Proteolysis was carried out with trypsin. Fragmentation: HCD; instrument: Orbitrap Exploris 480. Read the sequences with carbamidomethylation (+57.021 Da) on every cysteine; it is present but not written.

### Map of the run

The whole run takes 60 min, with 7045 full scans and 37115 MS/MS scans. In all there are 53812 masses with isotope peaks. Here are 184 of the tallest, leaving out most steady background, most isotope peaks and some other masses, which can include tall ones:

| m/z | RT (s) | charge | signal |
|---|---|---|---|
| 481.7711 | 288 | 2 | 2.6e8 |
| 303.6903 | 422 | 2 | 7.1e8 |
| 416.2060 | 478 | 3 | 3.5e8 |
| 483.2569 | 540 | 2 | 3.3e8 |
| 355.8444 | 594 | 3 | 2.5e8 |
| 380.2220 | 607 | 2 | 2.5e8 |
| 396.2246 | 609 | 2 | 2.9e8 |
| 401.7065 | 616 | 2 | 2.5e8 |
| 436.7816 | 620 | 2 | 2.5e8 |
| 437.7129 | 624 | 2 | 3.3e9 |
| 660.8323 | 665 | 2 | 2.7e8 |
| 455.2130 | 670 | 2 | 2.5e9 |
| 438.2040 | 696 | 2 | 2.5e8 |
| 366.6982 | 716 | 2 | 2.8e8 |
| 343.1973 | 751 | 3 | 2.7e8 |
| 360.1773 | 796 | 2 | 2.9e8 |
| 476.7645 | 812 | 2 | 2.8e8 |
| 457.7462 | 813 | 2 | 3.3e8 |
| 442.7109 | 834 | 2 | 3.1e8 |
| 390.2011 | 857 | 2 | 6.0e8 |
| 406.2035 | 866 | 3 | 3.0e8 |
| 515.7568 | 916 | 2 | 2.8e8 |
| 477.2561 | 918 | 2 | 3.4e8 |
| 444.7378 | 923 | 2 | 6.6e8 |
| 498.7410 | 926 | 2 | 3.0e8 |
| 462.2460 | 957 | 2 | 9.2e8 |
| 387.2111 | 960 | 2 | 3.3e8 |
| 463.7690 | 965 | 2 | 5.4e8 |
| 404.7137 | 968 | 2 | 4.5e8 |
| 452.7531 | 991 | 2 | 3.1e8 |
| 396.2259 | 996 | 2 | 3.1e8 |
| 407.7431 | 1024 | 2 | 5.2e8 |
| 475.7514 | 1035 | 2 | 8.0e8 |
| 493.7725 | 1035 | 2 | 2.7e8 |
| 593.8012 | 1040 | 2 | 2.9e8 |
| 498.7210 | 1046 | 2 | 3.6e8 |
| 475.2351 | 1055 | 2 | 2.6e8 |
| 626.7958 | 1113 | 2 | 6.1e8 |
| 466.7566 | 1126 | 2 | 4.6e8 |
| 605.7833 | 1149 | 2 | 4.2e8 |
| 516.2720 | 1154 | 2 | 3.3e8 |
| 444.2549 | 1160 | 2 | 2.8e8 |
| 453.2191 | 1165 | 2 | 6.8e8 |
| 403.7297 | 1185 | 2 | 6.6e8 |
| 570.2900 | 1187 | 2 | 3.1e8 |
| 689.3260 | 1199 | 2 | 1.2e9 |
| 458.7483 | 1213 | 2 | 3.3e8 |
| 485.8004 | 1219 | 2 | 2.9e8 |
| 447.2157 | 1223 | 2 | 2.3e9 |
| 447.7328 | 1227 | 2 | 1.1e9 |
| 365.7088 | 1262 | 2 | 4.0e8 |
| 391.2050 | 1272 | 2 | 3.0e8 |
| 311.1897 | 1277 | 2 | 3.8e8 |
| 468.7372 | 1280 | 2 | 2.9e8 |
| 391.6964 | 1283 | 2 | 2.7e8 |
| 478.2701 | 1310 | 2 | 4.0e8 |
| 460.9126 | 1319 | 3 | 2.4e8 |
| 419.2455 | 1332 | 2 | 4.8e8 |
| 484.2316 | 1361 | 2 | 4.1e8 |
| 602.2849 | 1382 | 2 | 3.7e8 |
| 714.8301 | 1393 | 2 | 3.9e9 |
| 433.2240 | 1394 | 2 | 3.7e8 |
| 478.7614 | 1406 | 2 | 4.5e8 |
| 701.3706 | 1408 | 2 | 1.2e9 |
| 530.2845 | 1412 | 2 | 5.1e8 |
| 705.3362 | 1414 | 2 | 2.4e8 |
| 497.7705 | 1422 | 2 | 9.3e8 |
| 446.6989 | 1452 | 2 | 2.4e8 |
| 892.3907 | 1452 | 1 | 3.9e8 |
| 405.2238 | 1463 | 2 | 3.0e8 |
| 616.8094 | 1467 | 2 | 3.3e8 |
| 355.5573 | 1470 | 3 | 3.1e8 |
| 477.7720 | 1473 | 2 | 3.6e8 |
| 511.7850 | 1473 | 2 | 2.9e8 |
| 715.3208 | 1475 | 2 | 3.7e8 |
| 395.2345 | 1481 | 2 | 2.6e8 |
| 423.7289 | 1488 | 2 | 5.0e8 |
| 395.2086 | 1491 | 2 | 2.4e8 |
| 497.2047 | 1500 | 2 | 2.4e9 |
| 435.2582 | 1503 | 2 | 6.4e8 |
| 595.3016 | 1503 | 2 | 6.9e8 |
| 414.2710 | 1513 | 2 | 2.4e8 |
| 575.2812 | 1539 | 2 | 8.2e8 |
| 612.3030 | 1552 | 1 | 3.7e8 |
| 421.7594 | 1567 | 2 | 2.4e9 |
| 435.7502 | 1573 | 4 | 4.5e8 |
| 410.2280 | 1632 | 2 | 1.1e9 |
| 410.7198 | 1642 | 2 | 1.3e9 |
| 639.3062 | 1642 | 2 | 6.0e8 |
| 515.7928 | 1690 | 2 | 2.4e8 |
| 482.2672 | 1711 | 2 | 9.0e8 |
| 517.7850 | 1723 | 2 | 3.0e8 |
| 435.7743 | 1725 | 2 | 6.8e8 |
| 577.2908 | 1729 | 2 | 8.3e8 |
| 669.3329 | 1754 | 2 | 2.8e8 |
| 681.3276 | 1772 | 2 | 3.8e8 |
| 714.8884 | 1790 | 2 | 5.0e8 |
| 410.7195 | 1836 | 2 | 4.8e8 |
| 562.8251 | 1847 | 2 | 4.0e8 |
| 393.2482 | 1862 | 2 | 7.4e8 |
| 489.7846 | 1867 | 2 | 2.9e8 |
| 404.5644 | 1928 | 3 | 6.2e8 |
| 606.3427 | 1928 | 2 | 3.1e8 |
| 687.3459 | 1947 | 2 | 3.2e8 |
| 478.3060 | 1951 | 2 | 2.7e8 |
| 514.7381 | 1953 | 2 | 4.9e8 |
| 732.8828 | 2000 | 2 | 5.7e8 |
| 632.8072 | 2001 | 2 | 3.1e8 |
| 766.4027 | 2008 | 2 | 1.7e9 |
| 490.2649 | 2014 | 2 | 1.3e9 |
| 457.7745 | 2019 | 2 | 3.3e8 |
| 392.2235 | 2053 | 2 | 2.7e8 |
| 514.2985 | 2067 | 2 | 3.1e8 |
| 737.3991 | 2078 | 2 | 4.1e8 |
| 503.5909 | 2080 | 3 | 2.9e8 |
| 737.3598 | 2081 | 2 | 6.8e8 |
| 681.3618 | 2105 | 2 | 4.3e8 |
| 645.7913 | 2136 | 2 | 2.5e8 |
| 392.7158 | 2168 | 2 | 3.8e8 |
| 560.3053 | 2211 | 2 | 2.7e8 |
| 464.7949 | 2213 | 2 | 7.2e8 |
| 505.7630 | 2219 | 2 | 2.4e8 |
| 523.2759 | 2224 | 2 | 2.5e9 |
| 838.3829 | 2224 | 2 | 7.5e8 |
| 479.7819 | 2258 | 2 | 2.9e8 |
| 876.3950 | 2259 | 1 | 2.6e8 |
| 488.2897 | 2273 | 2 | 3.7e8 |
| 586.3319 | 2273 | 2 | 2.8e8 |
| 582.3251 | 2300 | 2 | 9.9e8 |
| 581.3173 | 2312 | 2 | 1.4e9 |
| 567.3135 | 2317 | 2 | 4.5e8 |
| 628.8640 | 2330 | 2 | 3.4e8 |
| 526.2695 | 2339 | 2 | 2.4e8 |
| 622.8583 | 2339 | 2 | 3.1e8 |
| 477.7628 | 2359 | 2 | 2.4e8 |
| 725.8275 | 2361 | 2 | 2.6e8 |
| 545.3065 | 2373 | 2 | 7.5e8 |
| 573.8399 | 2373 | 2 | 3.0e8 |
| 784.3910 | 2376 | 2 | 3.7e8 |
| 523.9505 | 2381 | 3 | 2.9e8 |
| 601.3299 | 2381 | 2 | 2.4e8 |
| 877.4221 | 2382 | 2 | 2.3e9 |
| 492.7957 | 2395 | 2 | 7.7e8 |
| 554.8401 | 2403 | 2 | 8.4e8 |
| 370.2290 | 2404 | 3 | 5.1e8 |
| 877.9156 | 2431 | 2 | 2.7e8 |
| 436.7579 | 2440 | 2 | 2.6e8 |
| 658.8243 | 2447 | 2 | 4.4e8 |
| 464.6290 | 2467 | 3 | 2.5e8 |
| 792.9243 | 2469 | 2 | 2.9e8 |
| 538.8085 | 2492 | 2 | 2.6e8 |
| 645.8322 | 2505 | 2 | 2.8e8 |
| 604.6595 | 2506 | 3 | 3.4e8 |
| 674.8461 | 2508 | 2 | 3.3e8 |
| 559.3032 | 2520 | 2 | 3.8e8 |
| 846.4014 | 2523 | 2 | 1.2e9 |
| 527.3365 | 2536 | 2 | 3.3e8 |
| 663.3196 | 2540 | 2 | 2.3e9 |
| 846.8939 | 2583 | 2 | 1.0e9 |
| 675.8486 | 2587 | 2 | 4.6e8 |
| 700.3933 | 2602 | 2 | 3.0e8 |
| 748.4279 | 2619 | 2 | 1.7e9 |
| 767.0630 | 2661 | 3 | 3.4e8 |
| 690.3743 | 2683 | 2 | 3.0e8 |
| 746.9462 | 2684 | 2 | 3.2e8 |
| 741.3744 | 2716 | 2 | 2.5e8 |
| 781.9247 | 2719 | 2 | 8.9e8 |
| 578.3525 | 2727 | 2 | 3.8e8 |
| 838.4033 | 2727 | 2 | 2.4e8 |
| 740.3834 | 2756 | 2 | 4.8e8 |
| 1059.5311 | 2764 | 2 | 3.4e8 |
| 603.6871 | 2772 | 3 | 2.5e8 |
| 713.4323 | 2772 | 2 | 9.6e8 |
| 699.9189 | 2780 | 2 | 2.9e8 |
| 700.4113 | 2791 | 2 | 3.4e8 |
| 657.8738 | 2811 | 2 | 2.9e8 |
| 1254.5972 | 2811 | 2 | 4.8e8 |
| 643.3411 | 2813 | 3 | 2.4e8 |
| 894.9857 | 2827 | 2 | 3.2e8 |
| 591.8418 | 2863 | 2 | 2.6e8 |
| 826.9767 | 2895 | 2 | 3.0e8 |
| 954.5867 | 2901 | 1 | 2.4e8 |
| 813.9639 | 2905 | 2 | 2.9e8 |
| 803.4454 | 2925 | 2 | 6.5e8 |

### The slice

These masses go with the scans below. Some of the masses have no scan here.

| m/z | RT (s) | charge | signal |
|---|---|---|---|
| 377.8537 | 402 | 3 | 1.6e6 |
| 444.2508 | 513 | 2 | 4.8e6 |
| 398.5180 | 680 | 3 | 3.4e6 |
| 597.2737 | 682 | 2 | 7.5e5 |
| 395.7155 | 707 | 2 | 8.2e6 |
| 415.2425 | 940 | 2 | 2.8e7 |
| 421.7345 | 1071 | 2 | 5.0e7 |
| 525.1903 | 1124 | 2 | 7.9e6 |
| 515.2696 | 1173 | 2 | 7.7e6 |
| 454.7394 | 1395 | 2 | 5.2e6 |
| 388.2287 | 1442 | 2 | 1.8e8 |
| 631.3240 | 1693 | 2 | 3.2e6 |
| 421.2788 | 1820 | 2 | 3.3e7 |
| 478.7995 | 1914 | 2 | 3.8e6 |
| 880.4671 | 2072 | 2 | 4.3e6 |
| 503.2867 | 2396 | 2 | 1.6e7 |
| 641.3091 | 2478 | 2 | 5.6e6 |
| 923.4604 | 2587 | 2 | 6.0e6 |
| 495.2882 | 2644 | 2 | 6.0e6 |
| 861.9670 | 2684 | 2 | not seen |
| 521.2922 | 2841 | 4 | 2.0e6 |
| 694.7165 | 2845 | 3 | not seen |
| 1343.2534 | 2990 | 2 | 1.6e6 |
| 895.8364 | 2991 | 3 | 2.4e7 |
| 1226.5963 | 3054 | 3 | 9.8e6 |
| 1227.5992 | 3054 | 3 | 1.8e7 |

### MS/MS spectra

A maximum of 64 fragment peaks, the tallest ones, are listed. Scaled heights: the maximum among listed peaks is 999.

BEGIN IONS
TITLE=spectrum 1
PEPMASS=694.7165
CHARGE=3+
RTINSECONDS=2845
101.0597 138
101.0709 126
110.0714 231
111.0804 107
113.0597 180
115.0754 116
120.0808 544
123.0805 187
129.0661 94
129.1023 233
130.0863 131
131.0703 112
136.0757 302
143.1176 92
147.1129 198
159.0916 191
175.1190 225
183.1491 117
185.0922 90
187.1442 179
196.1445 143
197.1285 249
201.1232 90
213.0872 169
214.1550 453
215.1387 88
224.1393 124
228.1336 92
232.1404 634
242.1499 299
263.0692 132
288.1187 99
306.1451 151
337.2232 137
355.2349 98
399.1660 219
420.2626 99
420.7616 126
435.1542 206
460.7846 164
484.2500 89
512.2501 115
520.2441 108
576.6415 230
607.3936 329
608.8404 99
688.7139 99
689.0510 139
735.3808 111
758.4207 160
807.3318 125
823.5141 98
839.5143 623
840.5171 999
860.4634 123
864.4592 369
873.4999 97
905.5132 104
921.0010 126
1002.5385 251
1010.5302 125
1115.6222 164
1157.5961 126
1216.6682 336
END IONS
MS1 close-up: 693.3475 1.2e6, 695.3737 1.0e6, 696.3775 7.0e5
First choice: QILPDWLTIEEHPHLLK, probability 0.99
Fragment annotation:
101.0709	a1+
110.0714	immonium H
129.1023	y1-H2O+
130.0863	y1-NH3+
147.1129	y1+
159.0916	immonium W
187.1442	y3++
214.1550	a2+
224.1393	b2-H2O+
242.1499	b2+
337.2232	b3-H2O+
355.2349	b3+
399.1660	PDW internal
512.2501	LPDW internal
576.6415	y14+++
607.3936	y5+
608.8404	y10++
688.7139	prec-H2O+++
689.0510	prec-H2O+++ isotope
735.3808	b6-H2O+
758.4207	y12++
864.4592	y14++
873.4999	y7+
921.0010	y15++
1002.5385	y8+
1115.6222	y9+
1216.6682	y10+

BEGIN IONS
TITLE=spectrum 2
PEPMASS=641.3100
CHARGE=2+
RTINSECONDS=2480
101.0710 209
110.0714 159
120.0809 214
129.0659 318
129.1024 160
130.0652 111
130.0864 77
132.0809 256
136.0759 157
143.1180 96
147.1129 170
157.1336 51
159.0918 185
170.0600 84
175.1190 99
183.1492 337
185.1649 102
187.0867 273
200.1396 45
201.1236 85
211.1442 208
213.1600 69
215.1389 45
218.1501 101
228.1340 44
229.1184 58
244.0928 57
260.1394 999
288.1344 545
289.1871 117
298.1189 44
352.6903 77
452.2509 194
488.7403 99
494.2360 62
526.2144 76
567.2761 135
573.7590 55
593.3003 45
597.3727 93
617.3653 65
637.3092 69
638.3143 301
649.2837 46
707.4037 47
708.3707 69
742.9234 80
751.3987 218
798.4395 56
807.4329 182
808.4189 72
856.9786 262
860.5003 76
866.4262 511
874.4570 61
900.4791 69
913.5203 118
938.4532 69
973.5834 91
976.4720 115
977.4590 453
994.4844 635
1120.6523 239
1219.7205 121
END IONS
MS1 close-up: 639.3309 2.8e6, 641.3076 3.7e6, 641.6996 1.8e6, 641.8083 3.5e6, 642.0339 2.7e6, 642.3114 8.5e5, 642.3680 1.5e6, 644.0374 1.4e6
First choice: TWQDLADYAAK, probability 0.99
Fragment annotation:
101.0710	immonium Q
129.1024	y1-H2O+
130.0864	y1-NH3+
136.0759	immonium Y
147.1129	y1+
159.0918	immonium W
200.1396	y2-H2O+
201.1236	y2-NH3+
218.1501	y2+
229.1184	DL internal
244.0928	QD internal
260.1394	a2+
288.1344	b2+
289.1871	y3+
452.2509	y4+
488.7403	y9-H2O++
567.2761	y5+
638.3143	y6+
751.3987	y7+
866.4262	y8+
976.4720	y9-H2O+
977.4590	y9-NH3+
994.4844	y9+

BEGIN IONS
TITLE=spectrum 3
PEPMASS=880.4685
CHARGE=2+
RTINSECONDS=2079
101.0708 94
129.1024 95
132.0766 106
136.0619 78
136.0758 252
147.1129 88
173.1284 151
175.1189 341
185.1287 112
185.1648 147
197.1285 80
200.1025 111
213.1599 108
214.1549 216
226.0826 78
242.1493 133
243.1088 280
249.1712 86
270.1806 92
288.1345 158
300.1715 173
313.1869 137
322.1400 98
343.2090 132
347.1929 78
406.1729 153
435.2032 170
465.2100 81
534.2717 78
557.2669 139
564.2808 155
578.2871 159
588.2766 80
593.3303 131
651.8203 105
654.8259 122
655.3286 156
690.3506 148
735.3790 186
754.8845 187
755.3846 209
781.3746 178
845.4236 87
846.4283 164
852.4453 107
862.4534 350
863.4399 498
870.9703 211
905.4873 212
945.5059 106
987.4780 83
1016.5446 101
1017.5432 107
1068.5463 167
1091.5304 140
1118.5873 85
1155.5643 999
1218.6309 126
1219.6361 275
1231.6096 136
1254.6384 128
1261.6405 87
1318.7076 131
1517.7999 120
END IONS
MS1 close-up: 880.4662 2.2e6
First choice: QIAQ[Deamidated]VTTAVAQGDLSQK picked at isotope +1, probability 0.65
Fragment annotation:
101.0708	a1+
129.1024	y1-H2O+
147.1129	y1+
214.1549	a2+
242.1493	b2+
313.1869	b3+
846.4283	y8+
870.9703	prec-H2O++
945.5059	y9+
1016.5446	y10+
1017.5432	y10+ isotope
1218.6309	y12+
1219.6361	y12+ isotope
1517.7999	y15+

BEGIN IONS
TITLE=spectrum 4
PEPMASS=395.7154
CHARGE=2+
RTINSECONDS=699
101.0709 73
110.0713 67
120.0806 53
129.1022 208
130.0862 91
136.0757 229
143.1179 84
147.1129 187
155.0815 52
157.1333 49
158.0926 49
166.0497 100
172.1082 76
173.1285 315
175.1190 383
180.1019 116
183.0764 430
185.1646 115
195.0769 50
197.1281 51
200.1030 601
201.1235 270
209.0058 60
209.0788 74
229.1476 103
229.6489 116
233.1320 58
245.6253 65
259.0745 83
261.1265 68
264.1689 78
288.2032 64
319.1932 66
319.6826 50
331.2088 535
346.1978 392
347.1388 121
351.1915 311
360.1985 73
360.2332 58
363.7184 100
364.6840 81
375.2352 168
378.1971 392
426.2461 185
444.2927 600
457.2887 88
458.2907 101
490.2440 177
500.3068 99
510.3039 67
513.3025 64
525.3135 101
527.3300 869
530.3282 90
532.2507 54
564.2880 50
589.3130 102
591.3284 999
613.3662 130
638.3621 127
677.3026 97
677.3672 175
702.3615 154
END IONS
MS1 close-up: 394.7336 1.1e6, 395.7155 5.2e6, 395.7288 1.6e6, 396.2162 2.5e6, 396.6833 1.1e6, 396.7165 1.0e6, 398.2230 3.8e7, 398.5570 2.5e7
First choice: AQM[Oxidation]IGVR, probability 0.99
Fragment annotation:
101.0709	immonium Q
158.0926	y1-NH3+
172.1082	a2+
175.1190	y1+
183.0764	b2-NH3+
200.1030	b2+
331.2088	y3+
347.1388	b3+
360.1985	y6++
363.7184	prec-CH4SO++
444.2927	y4+
527.3300	y5-CH4SO+
591.3284	y5+
702.3615	y6-NH3+

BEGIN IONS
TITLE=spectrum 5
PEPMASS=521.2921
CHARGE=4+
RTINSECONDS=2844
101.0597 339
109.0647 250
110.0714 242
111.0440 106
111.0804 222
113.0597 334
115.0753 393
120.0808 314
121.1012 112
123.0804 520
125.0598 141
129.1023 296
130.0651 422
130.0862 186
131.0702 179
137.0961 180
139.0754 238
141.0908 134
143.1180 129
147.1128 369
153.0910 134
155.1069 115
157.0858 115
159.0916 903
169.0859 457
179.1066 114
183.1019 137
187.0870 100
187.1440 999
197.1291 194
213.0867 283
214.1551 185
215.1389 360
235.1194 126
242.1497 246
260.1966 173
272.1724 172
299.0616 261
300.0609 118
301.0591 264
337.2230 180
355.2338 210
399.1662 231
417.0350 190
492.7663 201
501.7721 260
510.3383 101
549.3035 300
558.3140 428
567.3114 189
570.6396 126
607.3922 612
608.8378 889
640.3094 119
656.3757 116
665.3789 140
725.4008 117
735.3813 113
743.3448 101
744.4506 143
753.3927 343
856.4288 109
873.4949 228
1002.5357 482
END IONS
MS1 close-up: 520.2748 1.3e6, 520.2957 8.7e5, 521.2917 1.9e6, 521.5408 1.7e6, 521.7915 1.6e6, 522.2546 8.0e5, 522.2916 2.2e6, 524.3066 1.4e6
Same neutral mass as scan 1, at another charge and at about the same time. The peaks in common include scan 1's b2+, b3+, y1+, y3++, y5+, y7+, y8+ and y10++.
First choice: QILPDWLTIEEHPHLLK, probability 0.99
Fragment annotation:
110.0714	immonium H
129.1023	y1-H2O+
130.0862	y1-NH3+
147.1128	y1+
159.0916	immonium W
187.1440	y3++
197.1291	LT-H2O internal
213.0867	PD internal
214.1551	a2+
215.1389	LT internal
235.1194	HP internal
242.1497	b2+
260.1966	y2+
337.2230	b3-H2O+
355.2338	b3+
399.1662	PDW internal
492.7663	y8-H2O++
501.7721	y8++
510.3383	y4+
549.3035	b5-H2O+
558.3140	y9++
567.3114	b5+
607.3922	y5+
608.8378	y10++
656.3757	y11-H2O++
665.3789	y11++
725.4008	a6+
735.3813	b6-H2O+
744.4506	y6+
753.3927	b6+
873.4949	y7+
1002.5357	y8+

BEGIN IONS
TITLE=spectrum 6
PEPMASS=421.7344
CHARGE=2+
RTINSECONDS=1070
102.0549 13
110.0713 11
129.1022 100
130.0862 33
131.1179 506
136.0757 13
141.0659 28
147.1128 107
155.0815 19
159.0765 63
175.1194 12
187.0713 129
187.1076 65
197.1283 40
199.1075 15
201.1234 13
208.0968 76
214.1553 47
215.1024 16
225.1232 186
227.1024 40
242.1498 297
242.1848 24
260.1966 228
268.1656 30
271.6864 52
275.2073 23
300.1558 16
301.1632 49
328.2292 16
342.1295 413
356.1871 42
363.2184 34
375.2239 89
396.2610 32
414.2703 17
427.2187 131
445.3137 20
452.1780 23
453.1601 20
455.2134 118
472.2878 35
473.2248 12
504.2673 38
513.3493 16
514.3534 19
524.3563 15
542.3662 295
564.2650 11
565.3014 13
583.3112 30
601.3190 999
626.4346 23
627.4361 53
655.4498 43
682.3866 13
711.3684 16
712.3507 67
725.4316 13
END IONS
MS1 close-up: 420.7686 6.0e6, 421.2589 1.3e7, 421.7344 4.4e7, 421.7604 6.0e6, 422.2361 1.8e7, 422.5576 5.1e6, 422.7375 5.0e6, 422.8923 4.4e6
First choice: LQPEDIK, probability 0.45; IQPEDLK, probability 0.45
Leucine and isoleucine cannot be told apart here.
Fragment annotation for the first candidate:
102.0549	immonium E
129.1022	y1-H2O+
130.0862	y1-NH3+
147.1128	y1+
199.1075	PE-CO internal
214.1553	a2+
225.1232	b2-NH3+
227.1024	PE internal
242.1498	b2+
242.1848	y2-H2O+
260.1966	y2+
301.1632	y5++
342.1295	PED internal
356.1871	y6-H2O++
375.2239	y3+
455.2134	PEDI internal
504.2673	y4+
583.3112	y5-H2O+
601.3190	y5+
711.3684	y6-H2O+
712.3507	y6-NH3+

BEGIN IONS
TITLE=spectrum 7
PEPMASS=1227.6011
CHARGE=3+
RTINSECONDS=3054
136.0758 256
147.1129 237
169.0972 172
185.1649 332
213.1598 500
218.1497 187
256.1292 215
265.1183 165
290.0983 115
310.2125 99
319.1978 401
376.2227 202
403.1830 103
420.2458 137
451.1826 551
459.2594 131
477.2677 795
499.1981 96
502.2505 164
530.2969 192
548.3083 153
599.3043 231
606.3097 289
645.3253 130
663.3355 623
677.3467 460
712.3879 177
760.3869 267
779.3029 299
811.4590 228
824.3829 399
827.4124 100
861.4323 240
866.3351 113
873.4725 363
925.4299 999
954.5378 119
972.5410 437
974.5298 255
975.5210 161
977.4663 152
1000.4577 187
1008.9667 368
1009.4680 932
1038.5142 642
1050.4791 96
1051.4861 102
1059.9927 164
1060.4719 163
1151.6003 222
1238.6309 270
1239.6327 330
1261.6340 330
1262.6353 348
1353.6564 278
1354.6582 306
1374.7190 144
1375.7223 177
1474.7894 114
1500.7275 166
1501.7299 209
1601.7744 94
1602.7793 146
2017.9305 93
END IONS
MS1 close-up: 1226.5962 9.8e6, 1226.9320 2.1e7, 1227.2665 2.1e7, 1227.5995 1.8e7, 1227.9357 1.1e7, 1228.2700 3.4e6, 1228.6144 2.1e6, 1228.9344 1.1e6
First choice: LVYTADPIVSSDIVSTPASCTFDSLLTM[Oxidation]AEGTTAK picked at isotope +3, probability 0.99
Fragment annotation:
136.0758	immonium Y
147.1129	y1+
169.0972	PA internal
185.1649	a2+
213.1598	b2+
218.1497	y2+
256.1292	PAS internal
265.1183	YT internal
290.0983	SSD internal
310.2125	PIV internal
319.1978	y3+
376.2227	b3+
403.1830	SSDI internal
420.2458	y4+
451.1826	YTAD internal
459.2594	b4-H2O+
477.2677	b4+
530.2969	b5-H2O+
548.3083	b5+
599.3043	PIVSSD internal
606.3097	y6+
645.3253	b6-H2O+
663.3355	b6+
677.3467	y7+
760.3869	b7+
824.3829	y8+
861.4323	y9-CH4SO+
873.4725	b8+
925.4299	y9+
954.5378	b9-H2O+
972.5410	b9+
1000.4577	y19-NH3++
1008.9667	y19++
1009.4680	y19++ isotope
1038.5142	y10+
1050.4791	y20-H2O++
1151.6003	y11+
1238.6309	y12+
1239.6327	y12+ isotope
1261.6340	b12+
1262.6353	b12+ isotope
1353.6564	y13+
1354.6582	y13+ isotope
1374.7190	b13+
1375.7223	b13+ isotope
1500.7275	y14+
1501.7299	y14+ isotope
1601.7744	y15+
1602.7793	y15+ isotope

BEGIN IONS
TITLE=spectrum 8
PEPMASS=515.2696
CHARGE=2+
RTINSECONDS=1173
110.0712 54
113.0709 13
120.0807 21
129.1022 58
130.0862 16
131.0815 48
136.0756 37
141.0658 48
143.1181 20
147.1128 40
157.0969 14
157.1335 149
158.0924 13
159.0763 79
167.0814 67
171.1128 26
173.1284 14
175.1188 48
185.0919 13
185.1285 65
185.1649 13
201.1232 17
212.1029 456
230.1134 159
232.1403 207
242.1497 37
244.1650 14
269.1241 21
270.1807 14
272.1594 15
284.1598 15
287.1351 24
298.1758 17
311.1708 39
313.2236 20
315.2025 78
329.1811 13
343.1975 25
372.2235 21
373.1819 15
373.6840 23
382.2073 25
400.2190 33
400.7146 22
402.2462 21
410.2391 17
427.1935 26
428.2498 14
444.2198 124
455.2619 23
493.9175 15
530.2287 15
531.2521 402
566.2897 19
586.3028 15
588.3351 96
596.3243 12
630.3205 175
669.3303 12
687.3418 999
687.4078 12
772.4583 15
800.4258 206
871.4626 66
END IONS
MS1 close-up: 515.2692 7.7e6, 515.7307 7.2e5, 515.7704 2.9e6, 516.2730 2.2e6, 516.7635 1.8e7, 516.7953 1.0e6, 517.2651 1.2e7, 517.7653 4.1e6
First choice: ASALGVSPDGR, probability 0.99
Fragment annotation:
129.1022	GV-CO internal
131.0815	a2+
141.0658	b2-H2O+
143.1181	LG-CO internal
157.0969	GV internal
157.1335	AL-CO internal
158.0924	y1-NH3+
159.0763	b2+
167.0814	SP-H2O internal
171.1128	LG internal
175.1188	y1+
185.0919	SP internal
185.1285	AL internal
212.1029	b3-H2O+
230.1134	b3+
232.1403	y2+
242.1497	ALG internal
270.1807	LGV internal
272.1594	SAL internal
284.1598	VSP internal
315.2025	a4+
329.1811	SALG internal
343.1975	b4+
372.2235	a5+
382.2073	b5-H2O+
400.2190	b5+
400.7146	y8++
427.1935	y4-NH3+
444.2198	y4+
531.2521	y5+
630.3205	y6+
669.3303	y7-H2O+
687.3418	y7+
800.4258	y8+
871.4626	y9+

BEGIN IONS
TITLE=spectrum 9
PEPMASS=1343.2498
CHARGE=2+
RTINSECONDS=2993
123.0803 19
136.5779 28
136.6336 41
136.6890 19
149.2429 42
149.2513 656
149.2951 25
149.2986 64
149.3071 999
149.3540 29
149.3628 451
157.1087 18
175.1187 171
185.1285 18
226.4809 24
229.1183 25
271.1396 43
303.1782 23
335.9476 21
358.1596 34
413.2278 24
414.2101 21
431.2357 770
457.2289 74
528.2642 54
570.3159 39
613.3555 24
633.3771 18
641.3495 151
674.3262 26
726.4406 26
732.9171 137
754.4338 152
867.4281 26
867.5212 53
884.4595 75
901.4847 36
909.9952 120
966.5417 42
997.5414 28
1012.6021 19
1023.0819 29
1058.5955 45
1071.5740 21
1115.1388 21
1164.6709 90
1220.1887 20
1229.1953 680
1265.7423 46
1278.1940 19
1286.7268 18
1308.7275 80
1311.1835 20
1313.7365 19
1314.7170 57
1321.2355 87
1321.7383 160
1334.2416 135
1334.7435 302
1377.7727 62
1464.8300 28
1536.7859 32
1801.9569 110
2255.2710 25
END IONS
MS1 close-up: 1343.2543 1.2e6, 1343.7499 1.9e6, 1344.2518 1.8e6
First choice: LDEVIALLPGAERPTILPLAGDQQR, probability 0.99
Fragment annotation:
157.1087	y1-H2O+
175.1187	y1+
185.1285	IA internal
229.1183	b2+
303.1782	y2+
358.1596	b3+
413.2278	y3-H2O+
414.2101	y3-NH3+
431.2357	y3+
457.2289	b4+
570.3159	b5+
613.3555	a6+
641.3495	b6+
674.3262	y6+
726.4406	a7+
732.9171	y13++
754.4338	b7+
867.4281	y8-NH3+
867.5212	b8+
884.4595	y8+
901.4847	y17-NH3++
909.9952	y17++
966.5417	y18++
997.5414	y9+
1023.0819	y19++
1058.5955	y20++
1115.1388	y21++
1164.6709	y22++
1220.1887	y23-H2O++
1229.1953	y23++
1278.1940	y24-NH3++
1308.7275	y12+
1334.2416	prec-H2O++
1334.7435	prec-NH3++
1377.7727	b13+
1464.8300	y13+
1801.9569	y17-NH3+
2255.2710	b22+

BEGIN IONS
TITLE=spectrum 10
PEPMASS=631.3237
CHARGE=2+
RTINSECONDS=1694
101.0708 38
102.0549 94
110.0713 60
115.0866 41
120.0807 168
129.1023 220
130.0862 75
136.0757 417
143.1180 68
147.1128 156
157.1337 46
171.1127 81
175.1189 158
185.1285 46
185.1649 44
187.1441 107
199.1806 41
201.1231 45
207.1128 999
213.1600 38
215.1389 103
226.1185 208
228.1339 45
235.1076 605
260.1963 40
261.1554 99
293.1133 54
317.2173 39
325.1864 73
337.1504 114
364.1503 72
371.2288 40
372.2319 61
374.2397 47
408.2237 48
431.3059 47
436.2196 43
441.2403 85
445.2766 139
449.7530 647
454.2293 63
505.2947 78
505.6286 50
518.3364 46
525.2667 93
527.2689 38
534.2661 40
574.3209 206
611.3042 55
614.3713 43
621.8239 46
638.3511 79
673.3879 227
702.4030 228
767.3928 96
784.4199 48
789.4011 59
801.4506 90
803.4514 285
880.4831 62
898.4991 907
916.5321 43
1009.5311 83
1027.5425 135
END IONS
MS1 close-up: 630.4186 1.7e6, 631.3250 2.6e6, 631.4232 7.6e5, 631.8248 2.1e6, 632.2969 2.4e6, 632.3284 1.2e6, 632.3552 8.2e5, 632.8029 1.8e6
First choice: AYEPQVEALNK, probability 0.99
Fragment annotation:
101.0708	immonium Q
102.0549	immonium E
129.1023	y1-H2O+
130.0862	y1-NH3+
136.0757	immonium Y
147.1128	y1+
157.1337	AL-CO internal
185.1285	AL internal
207.1128	a2+
226.1185	PQ internal
228.1339	QV internal
235.1076	b2+
261.1554	y2+
293.1133	YE internal
325.1864	PQV internal
364.1503	b3+
374.2397	y3+
441.2403	y8-NH3++
445.2766	y4+
449.7530	y8++
454.2293	EPQV internal
525.2667	PQVEA internal
574.3209	y5+
638.3511	PQVEAL internal
673.3879	y6+
784.4199	y7-NH3+
801.4506	y7+
880.4831	y8-H2O+
898.4991	y8+
1009.5311	y9-H2O+
1027.5425	y9+

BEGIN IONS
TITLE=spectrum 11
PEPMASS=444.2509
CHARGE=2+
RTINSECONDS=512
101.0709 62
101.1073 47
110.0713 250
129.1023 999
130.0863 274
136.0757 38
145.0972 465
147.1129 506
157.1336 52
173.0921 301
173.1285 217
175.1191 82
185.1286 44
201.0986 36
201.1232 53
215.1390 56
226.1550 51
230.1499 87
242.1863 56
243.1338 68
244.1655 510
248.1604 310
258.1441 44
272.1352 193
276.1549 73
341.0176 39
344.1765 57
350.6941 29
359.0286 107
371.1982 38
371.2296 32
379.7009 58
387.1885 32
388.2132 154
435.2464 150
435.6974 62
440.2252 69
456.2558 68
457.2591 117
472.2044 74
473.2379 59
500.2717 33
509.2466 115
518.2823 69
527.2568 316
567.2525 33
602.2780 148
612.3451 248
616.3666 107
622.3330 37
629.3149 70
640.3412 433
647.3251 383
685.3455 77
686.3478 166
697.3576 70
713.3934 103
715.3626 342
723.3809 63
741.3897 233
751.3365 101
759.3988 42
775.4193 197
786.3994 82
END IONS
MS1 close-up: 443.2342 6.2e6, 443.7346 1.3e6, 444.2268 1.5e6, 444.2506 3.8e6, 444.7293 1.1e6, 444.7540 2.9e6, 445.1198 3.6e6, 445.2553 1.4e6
First choice: RDPASLTK, probability 0.99
Fragment annotation:
101.1073	immonium K
129.1023	y1-H2O+
130.0863	y1-NH3+
147.1129	y1+
230.1499	y2-H2O+
248.1604	y2+
272.1352	b2+
371.1982	b7++
435.2464	prec-H2O++
440.2252	b4+
509.2466	b5-H2O+
527.2568	b5+
612.3451	a6+
616.3666	y6+
622.3330	b6-H2O+
640.3412	b6+
713.3934	a7+
723.3809	b7-H2O+
741.3897	b7+

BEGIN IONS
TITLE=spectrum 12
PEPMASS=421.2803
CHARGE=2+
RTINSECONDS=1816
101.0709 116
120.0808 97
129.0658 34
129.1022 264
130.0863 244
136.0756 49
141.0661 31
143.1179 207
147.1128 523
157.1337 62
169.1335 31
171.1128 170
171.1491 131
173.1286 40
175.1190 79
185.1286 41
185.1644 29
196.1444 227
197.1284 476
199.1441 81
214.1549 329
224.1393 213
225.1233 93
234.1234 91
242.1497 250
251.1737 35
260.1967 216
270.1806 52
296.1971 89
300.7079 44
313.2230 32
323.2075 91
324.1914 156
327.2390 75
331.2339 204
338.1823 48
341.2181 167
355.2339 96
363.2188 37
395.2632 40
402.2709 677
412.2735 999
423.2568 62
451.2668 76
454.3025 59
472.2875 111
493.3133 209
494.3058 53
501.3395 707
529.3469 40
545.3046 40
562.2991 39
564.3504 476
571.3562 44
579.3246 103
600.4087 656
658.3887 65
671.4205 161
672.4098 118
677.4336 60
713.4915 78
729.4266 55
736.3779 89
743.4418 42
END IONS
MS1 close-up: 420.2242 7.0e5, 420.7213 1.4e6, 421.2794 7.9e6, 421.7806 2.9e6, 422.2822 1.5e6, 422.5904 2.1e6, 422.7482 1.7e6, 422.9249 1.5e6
First choice: QLVVAAIK, probability 0.99
Fragment annotation:
101.0709	a1+
129.1022	y1-H2O+
130.0863	y1-NH3+
143.1179	VA-CO internal
147.1128	y1+
157.1337	AI-CO internal
171.1128	VA internal
171.1491	VV-CO internal
185.1286	AI internal
199.1441	VV internal
214.1549	a2+
224.1393	b2-H2O+
225.1233	b2-NH3+
242.1497	b2+
251.1737	y5++
260.1967	y2+
270.1806	VVA internal
300.7079	y6++
313.2230	a3+
323.2075	b3-H2O+
324.1914	b3-NH3+
331.2339	y3+
341.2181	b3+
355.2339	VAAI internal
402.2709	y4+
412.2735	prec-H2O++
423.2568	b4-NH3+
493.3133	b5-H2O+
501.3395	y5+
564.3504	b6-H2O+
600.4087	y6+
677.4336	b7-H2O+
713.4915	y7+

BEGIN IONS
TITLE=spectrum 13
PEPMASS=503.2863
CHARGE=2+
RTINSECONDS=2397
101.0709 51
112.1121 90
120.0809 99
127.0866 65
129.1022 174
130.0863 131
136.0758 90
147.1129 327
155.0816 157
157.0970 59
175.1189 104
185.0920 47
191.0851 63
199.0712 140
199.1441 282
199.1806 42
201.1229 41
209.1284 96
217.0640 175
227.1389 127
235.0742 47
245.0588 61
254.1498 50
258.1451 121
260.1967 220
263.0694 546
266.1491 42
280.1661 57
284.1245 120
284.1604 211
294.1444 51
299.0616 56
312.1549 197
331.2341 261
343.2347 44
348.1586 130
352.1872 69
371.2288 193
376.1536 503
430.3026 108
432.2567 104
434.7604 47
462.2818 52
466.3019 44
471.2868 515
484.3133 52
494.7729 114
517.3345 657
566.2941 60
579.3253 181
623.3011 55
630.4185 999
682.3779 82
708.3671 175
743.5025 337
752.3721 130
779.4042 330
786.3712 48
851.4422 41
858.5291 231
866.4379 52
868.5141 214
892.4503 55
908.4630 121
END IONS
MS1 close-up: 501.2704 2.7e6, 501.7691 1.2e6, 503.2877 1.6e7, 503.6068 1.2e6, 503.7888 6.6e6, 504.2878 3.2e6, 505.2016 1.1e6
First choice: M[Oxidation]DIISVALK, probability 0.99
Fragment annotation:
129.1022	y1-H2O+
130.0863	y1-NH3+
147.1129	y1+
199.0712	b2-CH4SO+
201.1229	IS internal
235.0742	a2+
245.0588	b2-H2O+
258.1451	SVA internal
260.1967	y2+
263.0694	b2+
312.1549	b3-CH4SO+
331.2341	y3+
348.1586	a3+
371.2288	ISVA internal
376.1536	b3+
430.3026	y4+
471.2868	prec-CH4SO++
494.7729	prec-NH3++
517.3345	y5+
630.4185	y6+
682.3779	b7-CH4SO+
743.5025	y7+
858.5291	y8+

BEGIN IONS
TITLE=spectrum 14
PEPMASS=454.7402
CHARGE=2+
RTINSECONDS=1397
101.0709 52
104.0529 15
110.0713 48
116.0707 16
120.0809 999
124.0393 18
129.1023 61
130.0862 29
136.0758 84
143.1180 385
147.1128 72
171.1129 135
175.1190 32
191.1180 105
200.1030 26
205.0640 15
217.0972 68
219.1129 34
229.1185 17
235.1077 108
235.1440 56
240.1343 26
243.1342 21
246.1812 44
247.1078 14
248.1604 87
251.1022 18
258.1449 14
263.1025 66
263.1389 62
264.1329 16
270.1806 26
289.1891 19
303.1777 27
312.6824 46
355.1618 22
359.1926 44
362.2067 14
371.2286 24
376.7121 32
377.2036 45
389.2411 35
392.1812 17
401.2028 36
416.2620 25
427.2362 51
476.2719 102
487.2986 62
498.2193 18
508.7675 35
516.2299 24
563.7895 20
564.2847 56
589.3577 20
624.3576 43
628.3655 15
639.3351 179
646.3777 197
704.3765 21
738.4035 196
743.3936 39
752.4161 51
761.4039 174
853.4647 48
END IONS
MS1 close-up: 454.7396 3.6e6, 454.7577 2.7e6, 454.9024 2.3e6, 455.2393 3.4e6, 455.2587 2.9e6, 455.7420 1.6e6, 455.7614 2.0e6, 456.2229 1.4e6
First choice: FDGIMVAR, probability 0.70
Fragment annotation:
104.0529	immonium M
120.0809	immonium F
175.1190	y1+
235.1077	a2+
263.1025	b2+
476.2719	y4+
589.3577	y5+
646.3777	y6+
743.3936	y7-H2O+
761.4039	y7+

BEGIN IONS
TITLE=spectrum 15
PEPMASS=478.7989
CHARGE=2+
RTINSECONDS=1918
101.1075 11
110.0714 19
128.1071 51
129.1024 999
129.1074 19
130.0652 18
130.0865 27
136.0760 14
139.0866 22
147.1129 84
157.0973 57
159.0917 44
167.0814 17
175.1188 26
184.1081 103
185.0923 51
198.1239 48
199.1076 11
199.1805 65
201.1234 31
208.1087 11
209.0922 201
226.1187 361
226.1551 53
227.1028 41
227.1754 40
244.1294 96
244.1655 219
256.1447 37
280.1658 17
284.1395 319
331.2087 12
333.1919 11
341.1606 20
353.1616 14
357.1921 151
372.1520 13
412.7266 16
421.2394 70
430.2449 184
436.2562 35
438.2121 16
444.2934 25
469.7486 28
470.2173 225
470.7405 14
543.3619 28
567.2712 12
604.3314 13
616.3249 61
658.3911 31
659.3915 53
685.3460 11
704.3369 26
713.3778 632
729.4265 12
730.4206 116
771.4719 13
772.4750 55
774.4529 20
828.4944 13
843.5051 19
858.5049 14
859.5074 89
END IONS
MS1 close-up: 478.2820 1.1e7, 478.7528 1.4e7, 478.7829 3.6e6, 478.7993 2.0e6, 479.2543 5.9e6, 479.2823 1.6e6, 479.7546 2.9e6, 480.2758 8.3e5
First choice: LLGTQIVGR, probability 0.55
Fragment annotation:
175.1188	y1+
199.1805	a2+
227.1754	b2+
331.2087	y3+
444.2934	y4+
730.4206	y7+
843.5051	y8+
Likely interfering peptide: PSIDVVVAR, 2+, precursor 478.28. Ions: b2+ 185.0923, y5+ 543.3619, y6+ 658.3911, y7+ 771.4719, y8+ 858.5049

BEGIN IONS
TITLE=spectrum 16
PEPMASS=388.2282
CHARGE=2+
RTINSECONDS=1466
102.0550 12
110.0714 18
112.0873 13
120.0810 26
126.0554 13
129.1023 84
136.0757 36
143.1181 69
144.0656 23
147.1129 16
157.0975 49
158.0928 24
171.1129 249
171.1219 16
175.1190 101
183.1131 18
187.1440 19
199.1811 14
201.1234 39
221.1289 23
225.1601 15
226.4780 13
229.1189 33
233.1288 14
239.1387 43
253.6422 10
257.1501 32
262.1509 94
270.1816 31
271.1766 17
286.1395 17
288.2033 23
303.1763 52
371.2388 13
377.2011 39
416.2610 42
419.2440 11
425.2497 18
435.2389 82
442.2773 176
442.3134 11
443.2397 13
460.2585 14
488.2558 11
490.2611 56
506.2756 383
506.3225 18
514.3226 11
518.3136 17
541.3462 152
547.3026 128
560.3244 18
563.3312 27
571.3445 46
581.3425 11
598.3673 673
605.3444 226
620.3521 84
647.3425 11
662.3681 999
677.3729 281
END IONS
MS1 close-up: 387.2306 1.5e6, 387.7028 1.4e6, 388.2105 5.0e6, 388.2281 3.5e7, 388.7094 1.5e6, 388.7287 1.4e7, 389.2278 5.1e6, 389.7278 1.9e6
First choice: IGVAM[Oxidation]LR, probability 0.99
Fragment annotation:
112.0873	immonium R-NH3
129.1023	GV-CO internal
143.1181	a2+
157.0975	GV internal
158.0928	y1-NH3+
171.1129	b2+
175.1190	y1+
253.6422	y4++
270.1816	b3+
271.1766	y2-NH3+
288.2033	y2+
303.1763	y5++
371.2388	y3-CH4SO+
435.2389	y3+
442.2773	y4-CH4SO+
460.2585	a5+
488.2558	b5+
506.2756	y4+
541.3462	y5-CH4SO+
598.3673	y6-CH4SO+
605.3444	y5+
662.3681	y6+

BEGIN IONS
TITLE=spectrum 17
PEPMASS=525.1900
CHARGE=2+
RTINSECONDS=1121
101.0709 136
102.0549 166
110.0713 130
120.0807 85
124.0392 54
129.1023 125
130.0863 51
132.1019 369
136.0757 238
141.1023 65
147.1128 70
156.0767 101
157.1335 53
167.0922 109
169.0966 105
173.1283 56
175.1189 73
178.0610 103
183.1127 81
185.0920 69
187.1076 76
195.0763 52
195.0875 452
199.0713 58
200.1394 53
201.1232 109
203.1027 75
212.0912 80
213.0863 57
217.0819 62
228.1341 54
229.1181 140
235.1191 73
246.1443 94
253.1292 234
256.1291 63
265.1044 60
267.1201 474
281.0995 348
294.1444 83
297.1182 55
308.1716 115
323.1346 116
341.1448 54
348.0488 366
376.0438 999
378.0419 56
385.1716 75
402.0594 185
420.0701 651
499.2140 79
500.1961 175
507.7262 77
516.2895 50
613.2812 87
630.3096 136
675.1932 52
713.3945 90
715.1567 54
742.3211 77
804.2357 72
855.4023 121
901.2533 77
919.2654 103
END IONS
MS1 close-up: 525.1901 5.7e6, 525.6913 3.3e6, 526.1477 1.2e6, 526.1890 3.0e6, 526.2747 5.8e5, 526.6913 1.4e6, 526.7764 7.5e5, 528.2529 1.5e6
First choice: none found

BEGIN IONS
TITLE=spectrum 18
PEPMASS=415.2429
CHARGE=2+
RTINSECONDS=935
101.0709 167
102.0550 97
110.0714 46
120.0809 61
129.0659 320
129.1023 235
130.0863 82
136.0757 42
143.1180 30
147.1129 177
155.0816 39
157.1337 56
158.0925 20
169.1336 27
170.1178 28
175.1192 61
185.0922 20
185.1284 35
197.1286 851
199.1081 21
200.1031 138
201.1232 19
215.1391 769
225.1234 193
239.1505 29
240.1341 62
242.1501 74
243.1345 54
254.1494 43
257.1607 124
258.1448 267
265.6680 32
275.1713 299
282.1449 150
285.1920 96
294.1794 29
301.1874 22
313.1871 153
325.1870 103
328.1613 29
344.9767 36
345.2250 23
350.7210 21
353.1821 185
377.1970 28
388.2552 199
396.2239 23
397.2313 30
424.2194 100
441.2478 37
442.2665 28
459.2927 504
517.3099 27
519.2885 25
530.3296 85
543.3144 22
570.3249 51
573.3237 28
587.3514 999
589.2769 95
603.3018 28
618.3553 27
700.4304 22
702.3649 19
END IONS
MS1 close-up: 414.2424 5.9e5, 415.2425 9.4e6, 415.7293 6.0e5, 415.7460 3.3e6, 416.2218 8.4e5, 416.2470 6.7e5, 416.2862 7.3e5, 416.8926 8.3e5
First choice: EIGAAIQK, probability 0.99
Fragment annotation:
101.0709	immonium Q
102.0550	a1+
129.0659	GA internal
129.1023	y1-H2O+
130.0863	y1-NH3+
147.1129	y1+
157.1337	AI-CO internal
185.1284	AI internal
200.1031	GAA internal
215.1391	a2+
225.1234	b2-H2O+
242.1501	IQ internal
243.1345	b2+
257.1607	y2-H2O+
258.1448	y2-NH3+
265.6680	y5++
275.1713	y2+
282.1449	b3-H2O+
294.1794	y6++
313.1871	AIQ internal
350.7210	y7++
353.1821	b4-H2O+
388.2552	y3+
424.2194	b5-H2O+
442.2665	y4-NH3+
459.2927	y4+
530.3296	y5+
570.3249	y6-NH3+
587.3514	y6+
700.4304	y7+

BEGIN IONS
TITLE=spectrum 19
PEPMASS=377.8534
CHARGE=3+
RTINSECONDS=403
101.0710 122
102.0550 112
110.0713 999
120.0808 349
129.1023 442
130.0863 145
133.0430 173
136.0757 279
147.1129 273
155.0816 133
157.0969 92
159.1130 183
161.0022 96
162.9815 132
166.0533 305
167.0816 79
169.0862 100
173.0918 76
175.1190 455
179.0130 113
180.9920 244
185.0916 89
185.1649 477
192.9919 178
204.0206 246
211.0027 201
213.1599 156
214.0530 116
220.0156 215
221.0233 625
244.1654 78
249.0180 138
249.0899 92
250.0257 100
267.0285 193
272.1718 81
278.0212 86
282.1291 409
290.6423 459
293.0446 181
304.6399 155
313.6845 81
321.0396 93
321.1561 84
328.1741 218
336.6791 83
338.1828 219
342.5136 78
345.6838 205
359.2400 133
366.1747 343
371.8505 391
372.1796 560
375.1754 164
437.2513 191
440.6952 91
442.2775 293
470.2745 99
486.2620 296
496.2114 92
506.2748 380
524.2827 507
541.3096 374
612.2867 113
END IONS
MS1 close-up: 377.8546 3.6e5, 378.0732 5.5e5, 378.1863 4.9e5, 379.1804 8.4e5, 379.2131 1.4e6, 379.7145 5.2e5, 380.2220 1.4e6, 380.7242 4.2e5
First choice: CGRPHSVYR, probability 0.99
Fragment annotation:
110.0713	immonium H
133.0430	a1+
136.0757	immonium Y
175.1190	y1+
304.6399	b5++
321.1561	y2-NH3+
338.1828	y2+
371.8505	prec-H2O+++
372.1796	prec-NH3+++
437.2513	y3+
486.2620	y8++
506.2748	y4-H2O+
524.2827	y4+

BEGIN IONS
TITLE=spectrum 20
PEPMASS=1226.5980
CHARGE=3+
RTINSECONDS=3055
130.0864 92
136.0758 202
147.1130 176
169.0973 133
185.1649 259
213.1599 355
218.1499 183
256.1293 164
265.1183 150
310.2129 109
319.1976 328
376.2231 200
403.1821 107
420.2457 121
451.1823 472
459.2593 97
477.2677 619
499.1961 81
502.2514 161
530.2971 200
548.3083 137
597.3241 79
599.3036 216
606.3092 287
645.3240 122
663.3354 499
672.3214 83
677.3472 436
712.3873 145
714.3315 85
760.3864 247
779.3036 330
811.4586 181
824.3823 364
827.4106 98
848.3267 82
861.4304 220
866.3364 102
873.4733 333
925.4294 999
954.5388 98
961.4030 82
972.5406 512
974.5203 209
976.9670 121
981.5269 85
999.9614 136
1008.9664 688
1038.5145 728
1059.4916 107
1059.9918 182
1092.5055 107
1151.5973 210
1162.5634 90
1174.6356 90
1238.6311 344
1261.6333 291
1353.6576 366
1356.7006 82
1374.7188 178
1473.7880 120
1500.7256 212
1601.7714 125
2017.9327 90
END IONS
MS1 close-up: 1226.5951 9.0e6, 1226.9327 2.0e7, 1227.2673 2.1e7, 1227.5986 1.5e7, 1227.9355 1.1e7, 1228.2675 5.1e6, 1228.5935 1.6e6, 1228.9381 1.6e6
First choice: LVYTADPIVSSDIVSTPASCTFDSLLTM[Oxidation]AEGTTAK, probability 0.99
Fragment annotation:
130.0864	y1-NH3+
136.0758	immonium Y
147.1130	y1+
169.0973	PA internal
185.1649	a2+
213.1599	b2+
218.1499	y2+
256.1293	PAS internal
265.1183	YT internal
310.2129	PIV internal
319.1976	y3+
376.2231	b3+
403.1821	SSDI internal
420.2457	y4+
451.1823	YTAD internal
459.2593	b4-H2O+
477.2677	b4+
530.2971	b5-H2O+
548.3083	b5+
599.3036	PIVSSD internal
606.3092	y6+
645.3240	b6-H2O+
663.3354	b6+
677.3472	y7+
760.3864	b7+
824.3823	y8+
861.4304	y9-CH4SO+
873.4733	b8+
925.4294	y9+
954.5388	b9-H2O+
972.5406	b9+
974.5203	y10-CH4SO+
976.9670	y19-CH4SO++
999.9614	y19-H2O++
1008.9664	y19++
1038.5145	y10+
1059.4916	y20++
1059.9918	y20++ isotope
1151.5973	y11+
1174.6356	y12-CH4SO+
1238.6311	y12+
1261.6333	b12+
1353.6576	y13+
1356.7006	b13-H2O+
1374.7188	b13+
1473.7880	b14+
1500.7256	y14+
1601.7714	y15+

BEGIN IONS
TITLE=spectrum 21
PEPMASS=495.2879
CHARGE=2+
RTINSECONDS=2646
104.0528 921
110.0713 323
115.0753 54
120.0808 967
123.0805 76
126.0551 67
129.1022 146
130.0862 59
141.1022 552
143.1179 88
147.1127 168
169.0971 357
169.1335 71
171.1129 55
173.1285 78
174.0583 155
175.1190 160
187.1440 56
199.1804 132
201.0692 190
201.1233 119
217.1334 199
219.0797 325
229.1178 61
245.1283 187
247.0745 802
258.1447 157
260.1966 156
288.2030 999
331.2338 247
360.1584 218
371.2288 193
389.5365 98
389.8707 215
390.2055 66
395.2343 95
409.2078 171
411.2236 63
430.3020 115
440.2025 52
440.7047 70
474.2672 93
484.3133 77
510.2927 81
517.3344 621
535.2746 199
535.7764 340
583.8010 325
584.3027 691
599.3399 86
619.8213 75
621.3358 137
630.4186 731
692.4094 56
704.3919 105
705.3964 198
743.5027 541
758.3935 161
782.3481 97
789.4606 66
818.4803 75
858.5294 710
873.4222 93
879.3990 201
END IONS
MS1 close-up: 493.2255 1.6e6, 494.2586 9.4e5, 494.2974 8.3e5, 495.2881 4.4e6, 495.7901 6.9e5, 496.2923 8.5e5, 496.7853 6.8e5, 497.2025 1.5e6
Against scan 13, the neutral mass is about 16.00 Da lighter. Shared peaks include that scan's y1+, y2+, y3+, y4+, y5+, y6+, y7+ and y8+. Shifted by that mass: scan 13's b2+ to 247.0745, b3+ to 360.1584.
First choice: MDIISVALK, probability 0.99
Fragment annotation:
104.0528	immonium M
129.1022	y1-H2O+
130.0862	y1-NH3+
147.1127	y1+
219.0797	a2+
247.0745	b2+
258.1447	SVA internal
260.1966	y2+
331.2338	y3+
360.1584	b3+
371.2288	ISVA internal
430.3020	y4+
517.3344	y5+
630.4186	y6+
743.5027	y7+
858.5294	y8+

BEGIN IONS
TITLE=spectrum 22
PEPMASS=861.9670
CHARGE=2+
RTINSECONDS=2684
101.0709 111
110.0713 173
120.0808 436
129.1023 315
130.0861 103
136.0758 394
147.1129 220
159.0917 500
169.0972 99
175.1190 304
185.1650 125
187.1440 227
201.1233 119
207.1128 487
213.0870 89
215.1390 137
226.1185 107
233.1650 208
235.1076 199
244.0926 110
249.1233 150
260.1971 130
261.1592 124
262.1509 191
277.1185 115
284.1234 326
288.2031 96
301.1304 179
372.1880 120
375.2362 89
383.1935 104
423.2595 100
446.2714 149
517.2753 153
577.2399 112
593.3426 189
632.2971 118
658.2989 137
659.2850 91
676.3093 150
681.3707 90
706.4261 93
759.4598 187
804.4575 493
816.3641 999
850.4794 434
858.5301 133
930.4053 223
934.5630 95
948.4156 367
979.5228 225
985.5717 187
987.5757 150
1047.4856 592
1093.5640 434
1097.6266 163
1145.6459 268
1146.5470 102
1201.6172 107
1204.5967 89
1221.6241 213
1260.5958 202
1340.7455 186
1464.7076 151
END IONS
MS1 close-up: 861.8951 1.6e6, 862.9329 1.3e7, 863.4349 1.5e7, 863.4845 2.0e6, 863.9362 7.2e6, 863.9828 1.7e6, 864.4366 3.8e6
First choice: DPAVDKYSTPLLYLK, probability 0.99
Fragment annotation:
129.1023	y1-H2O+
130.0861	y1-NH3+
136.0758	immonium Y
147.1129	y1+
213.0870	b2+
260.1971	y2+
284.1234	b3+
383.1935	b4+
423.2595	y3+
804.4575	y14++
934.5630	y8+
1097.6266	y9+
1340.7455	y11+

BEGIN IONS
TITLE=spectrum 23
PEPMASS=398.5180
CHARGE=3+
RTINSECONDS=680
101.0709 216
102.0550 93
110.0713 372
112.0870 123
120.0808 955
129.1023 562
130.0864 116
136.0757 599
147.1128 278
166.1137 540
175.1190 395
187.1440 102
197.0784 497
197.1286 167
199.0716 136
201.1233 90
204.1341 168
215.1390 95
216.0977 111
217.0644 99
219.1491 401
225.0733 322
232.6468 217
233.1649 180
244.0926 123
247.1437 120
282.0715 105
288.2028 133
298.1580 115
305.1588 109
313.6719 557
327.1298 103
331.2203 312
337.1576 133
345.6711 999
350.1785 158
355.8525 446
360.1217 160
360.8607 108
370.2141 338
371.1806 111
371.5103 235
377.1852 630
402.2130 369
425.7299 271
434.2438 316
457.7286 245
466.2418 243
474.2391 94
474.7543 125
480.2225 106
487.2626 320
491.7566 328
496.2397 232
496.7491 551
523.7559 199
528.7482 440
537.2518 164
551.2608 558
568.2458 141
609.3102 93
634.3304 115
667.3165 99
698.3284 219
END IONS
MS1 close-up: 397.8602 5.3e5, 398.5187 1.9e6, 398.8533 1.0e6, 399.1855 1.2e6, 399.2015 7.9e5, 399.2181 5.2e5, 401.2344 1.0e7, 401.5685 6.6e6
First choice: M[Oxidation]DQLPM[Oxidation]DRR, probability 0.99
Fragment annotation:
101.0709	immonium Q
112.0870	immonium R-NH3
166.1137	y2++
175.1190	y1+
199.0716	b2-CH4SO+
313.6719	y5-CH4SO++
327.1298	b3-CH4SO+
331.2203	y2+
337.1576	y5-NH3++
345.6711	y5++
360.1217	PM[Oxidation]D internal
370.2141	y6-CH4SO++
377.1852	prec-CH4SO+++
402.2130	y6++
434.2438	y7-CH4SO++
457.7286	y7-NH3++
466.2418	y7++
491.7566	y8-CH4SO++
523.7559	y8++

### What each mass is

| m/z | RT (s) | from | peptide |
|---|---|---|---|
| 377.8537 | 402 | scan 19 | CGRPHSVYR |
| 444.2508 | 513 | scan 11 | RDPASLTK |
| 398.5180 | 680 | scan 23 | M[Oxidation]DQLPM[Oxidation]DRR |
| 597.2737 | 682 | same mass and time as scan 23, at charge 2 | M[Oxidation]DQLPM[Oxidation]DRR |
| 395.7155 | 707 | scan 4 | AQM[Oxidation]IGVR |
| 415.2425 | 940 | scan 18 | EIGAAIQK |
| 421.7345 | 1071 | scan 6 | LQPEDIK (I or L uncertain) |
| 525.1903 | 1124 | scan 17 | unassigned |
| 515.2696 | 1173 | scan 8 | ASALGVSPDGR |
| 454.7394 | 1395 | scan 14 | FDGIMVAR (uncertain) |
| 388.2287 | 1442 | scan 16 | IGVAM[Oxidation]LR |
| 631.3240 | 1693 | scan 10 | AYEPQVEALNK |
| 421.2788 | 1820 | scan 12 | QLVVAAIK |
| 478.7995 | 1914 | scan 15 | LLGTQIVGR (uncertain) |
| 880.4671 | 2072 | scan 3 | QIAQ[Deamidated]VTTAVAQGDLSQK picked at isotope +1 (uncertain) |
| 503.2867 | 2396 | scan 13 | M[Oxidation]DIISVALK |
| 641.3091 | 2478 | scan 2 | TWQDLADYAAK |
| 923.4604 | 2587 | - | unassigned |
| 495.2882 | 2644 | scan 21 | MDIISVALK |
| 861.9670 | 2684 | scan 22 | DPAVDKYSTPLLYLK |
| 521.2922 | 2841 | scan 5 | QILPDWLTIEEHPHLLK |
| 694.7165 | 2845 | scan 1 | QILPDWLTIEEHPHLLK |
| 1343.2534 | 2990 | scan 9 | LDEVIALLPGAERPTILPLAGDQQR |
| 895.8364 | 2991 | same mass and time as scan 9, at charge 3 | LDEVIALLPGAERPTILPLAGDQQR |
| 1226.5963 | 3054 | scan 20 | LVYTADPIVSSDIVSTPASCTFDSLLTM[Oxidation]AEGTTAK |
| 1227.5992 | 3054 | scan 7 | LVYTADPIVSSDIVSTPASCTFDSLLTM[Oxidation]AEGTTAK picked at isotope +3 |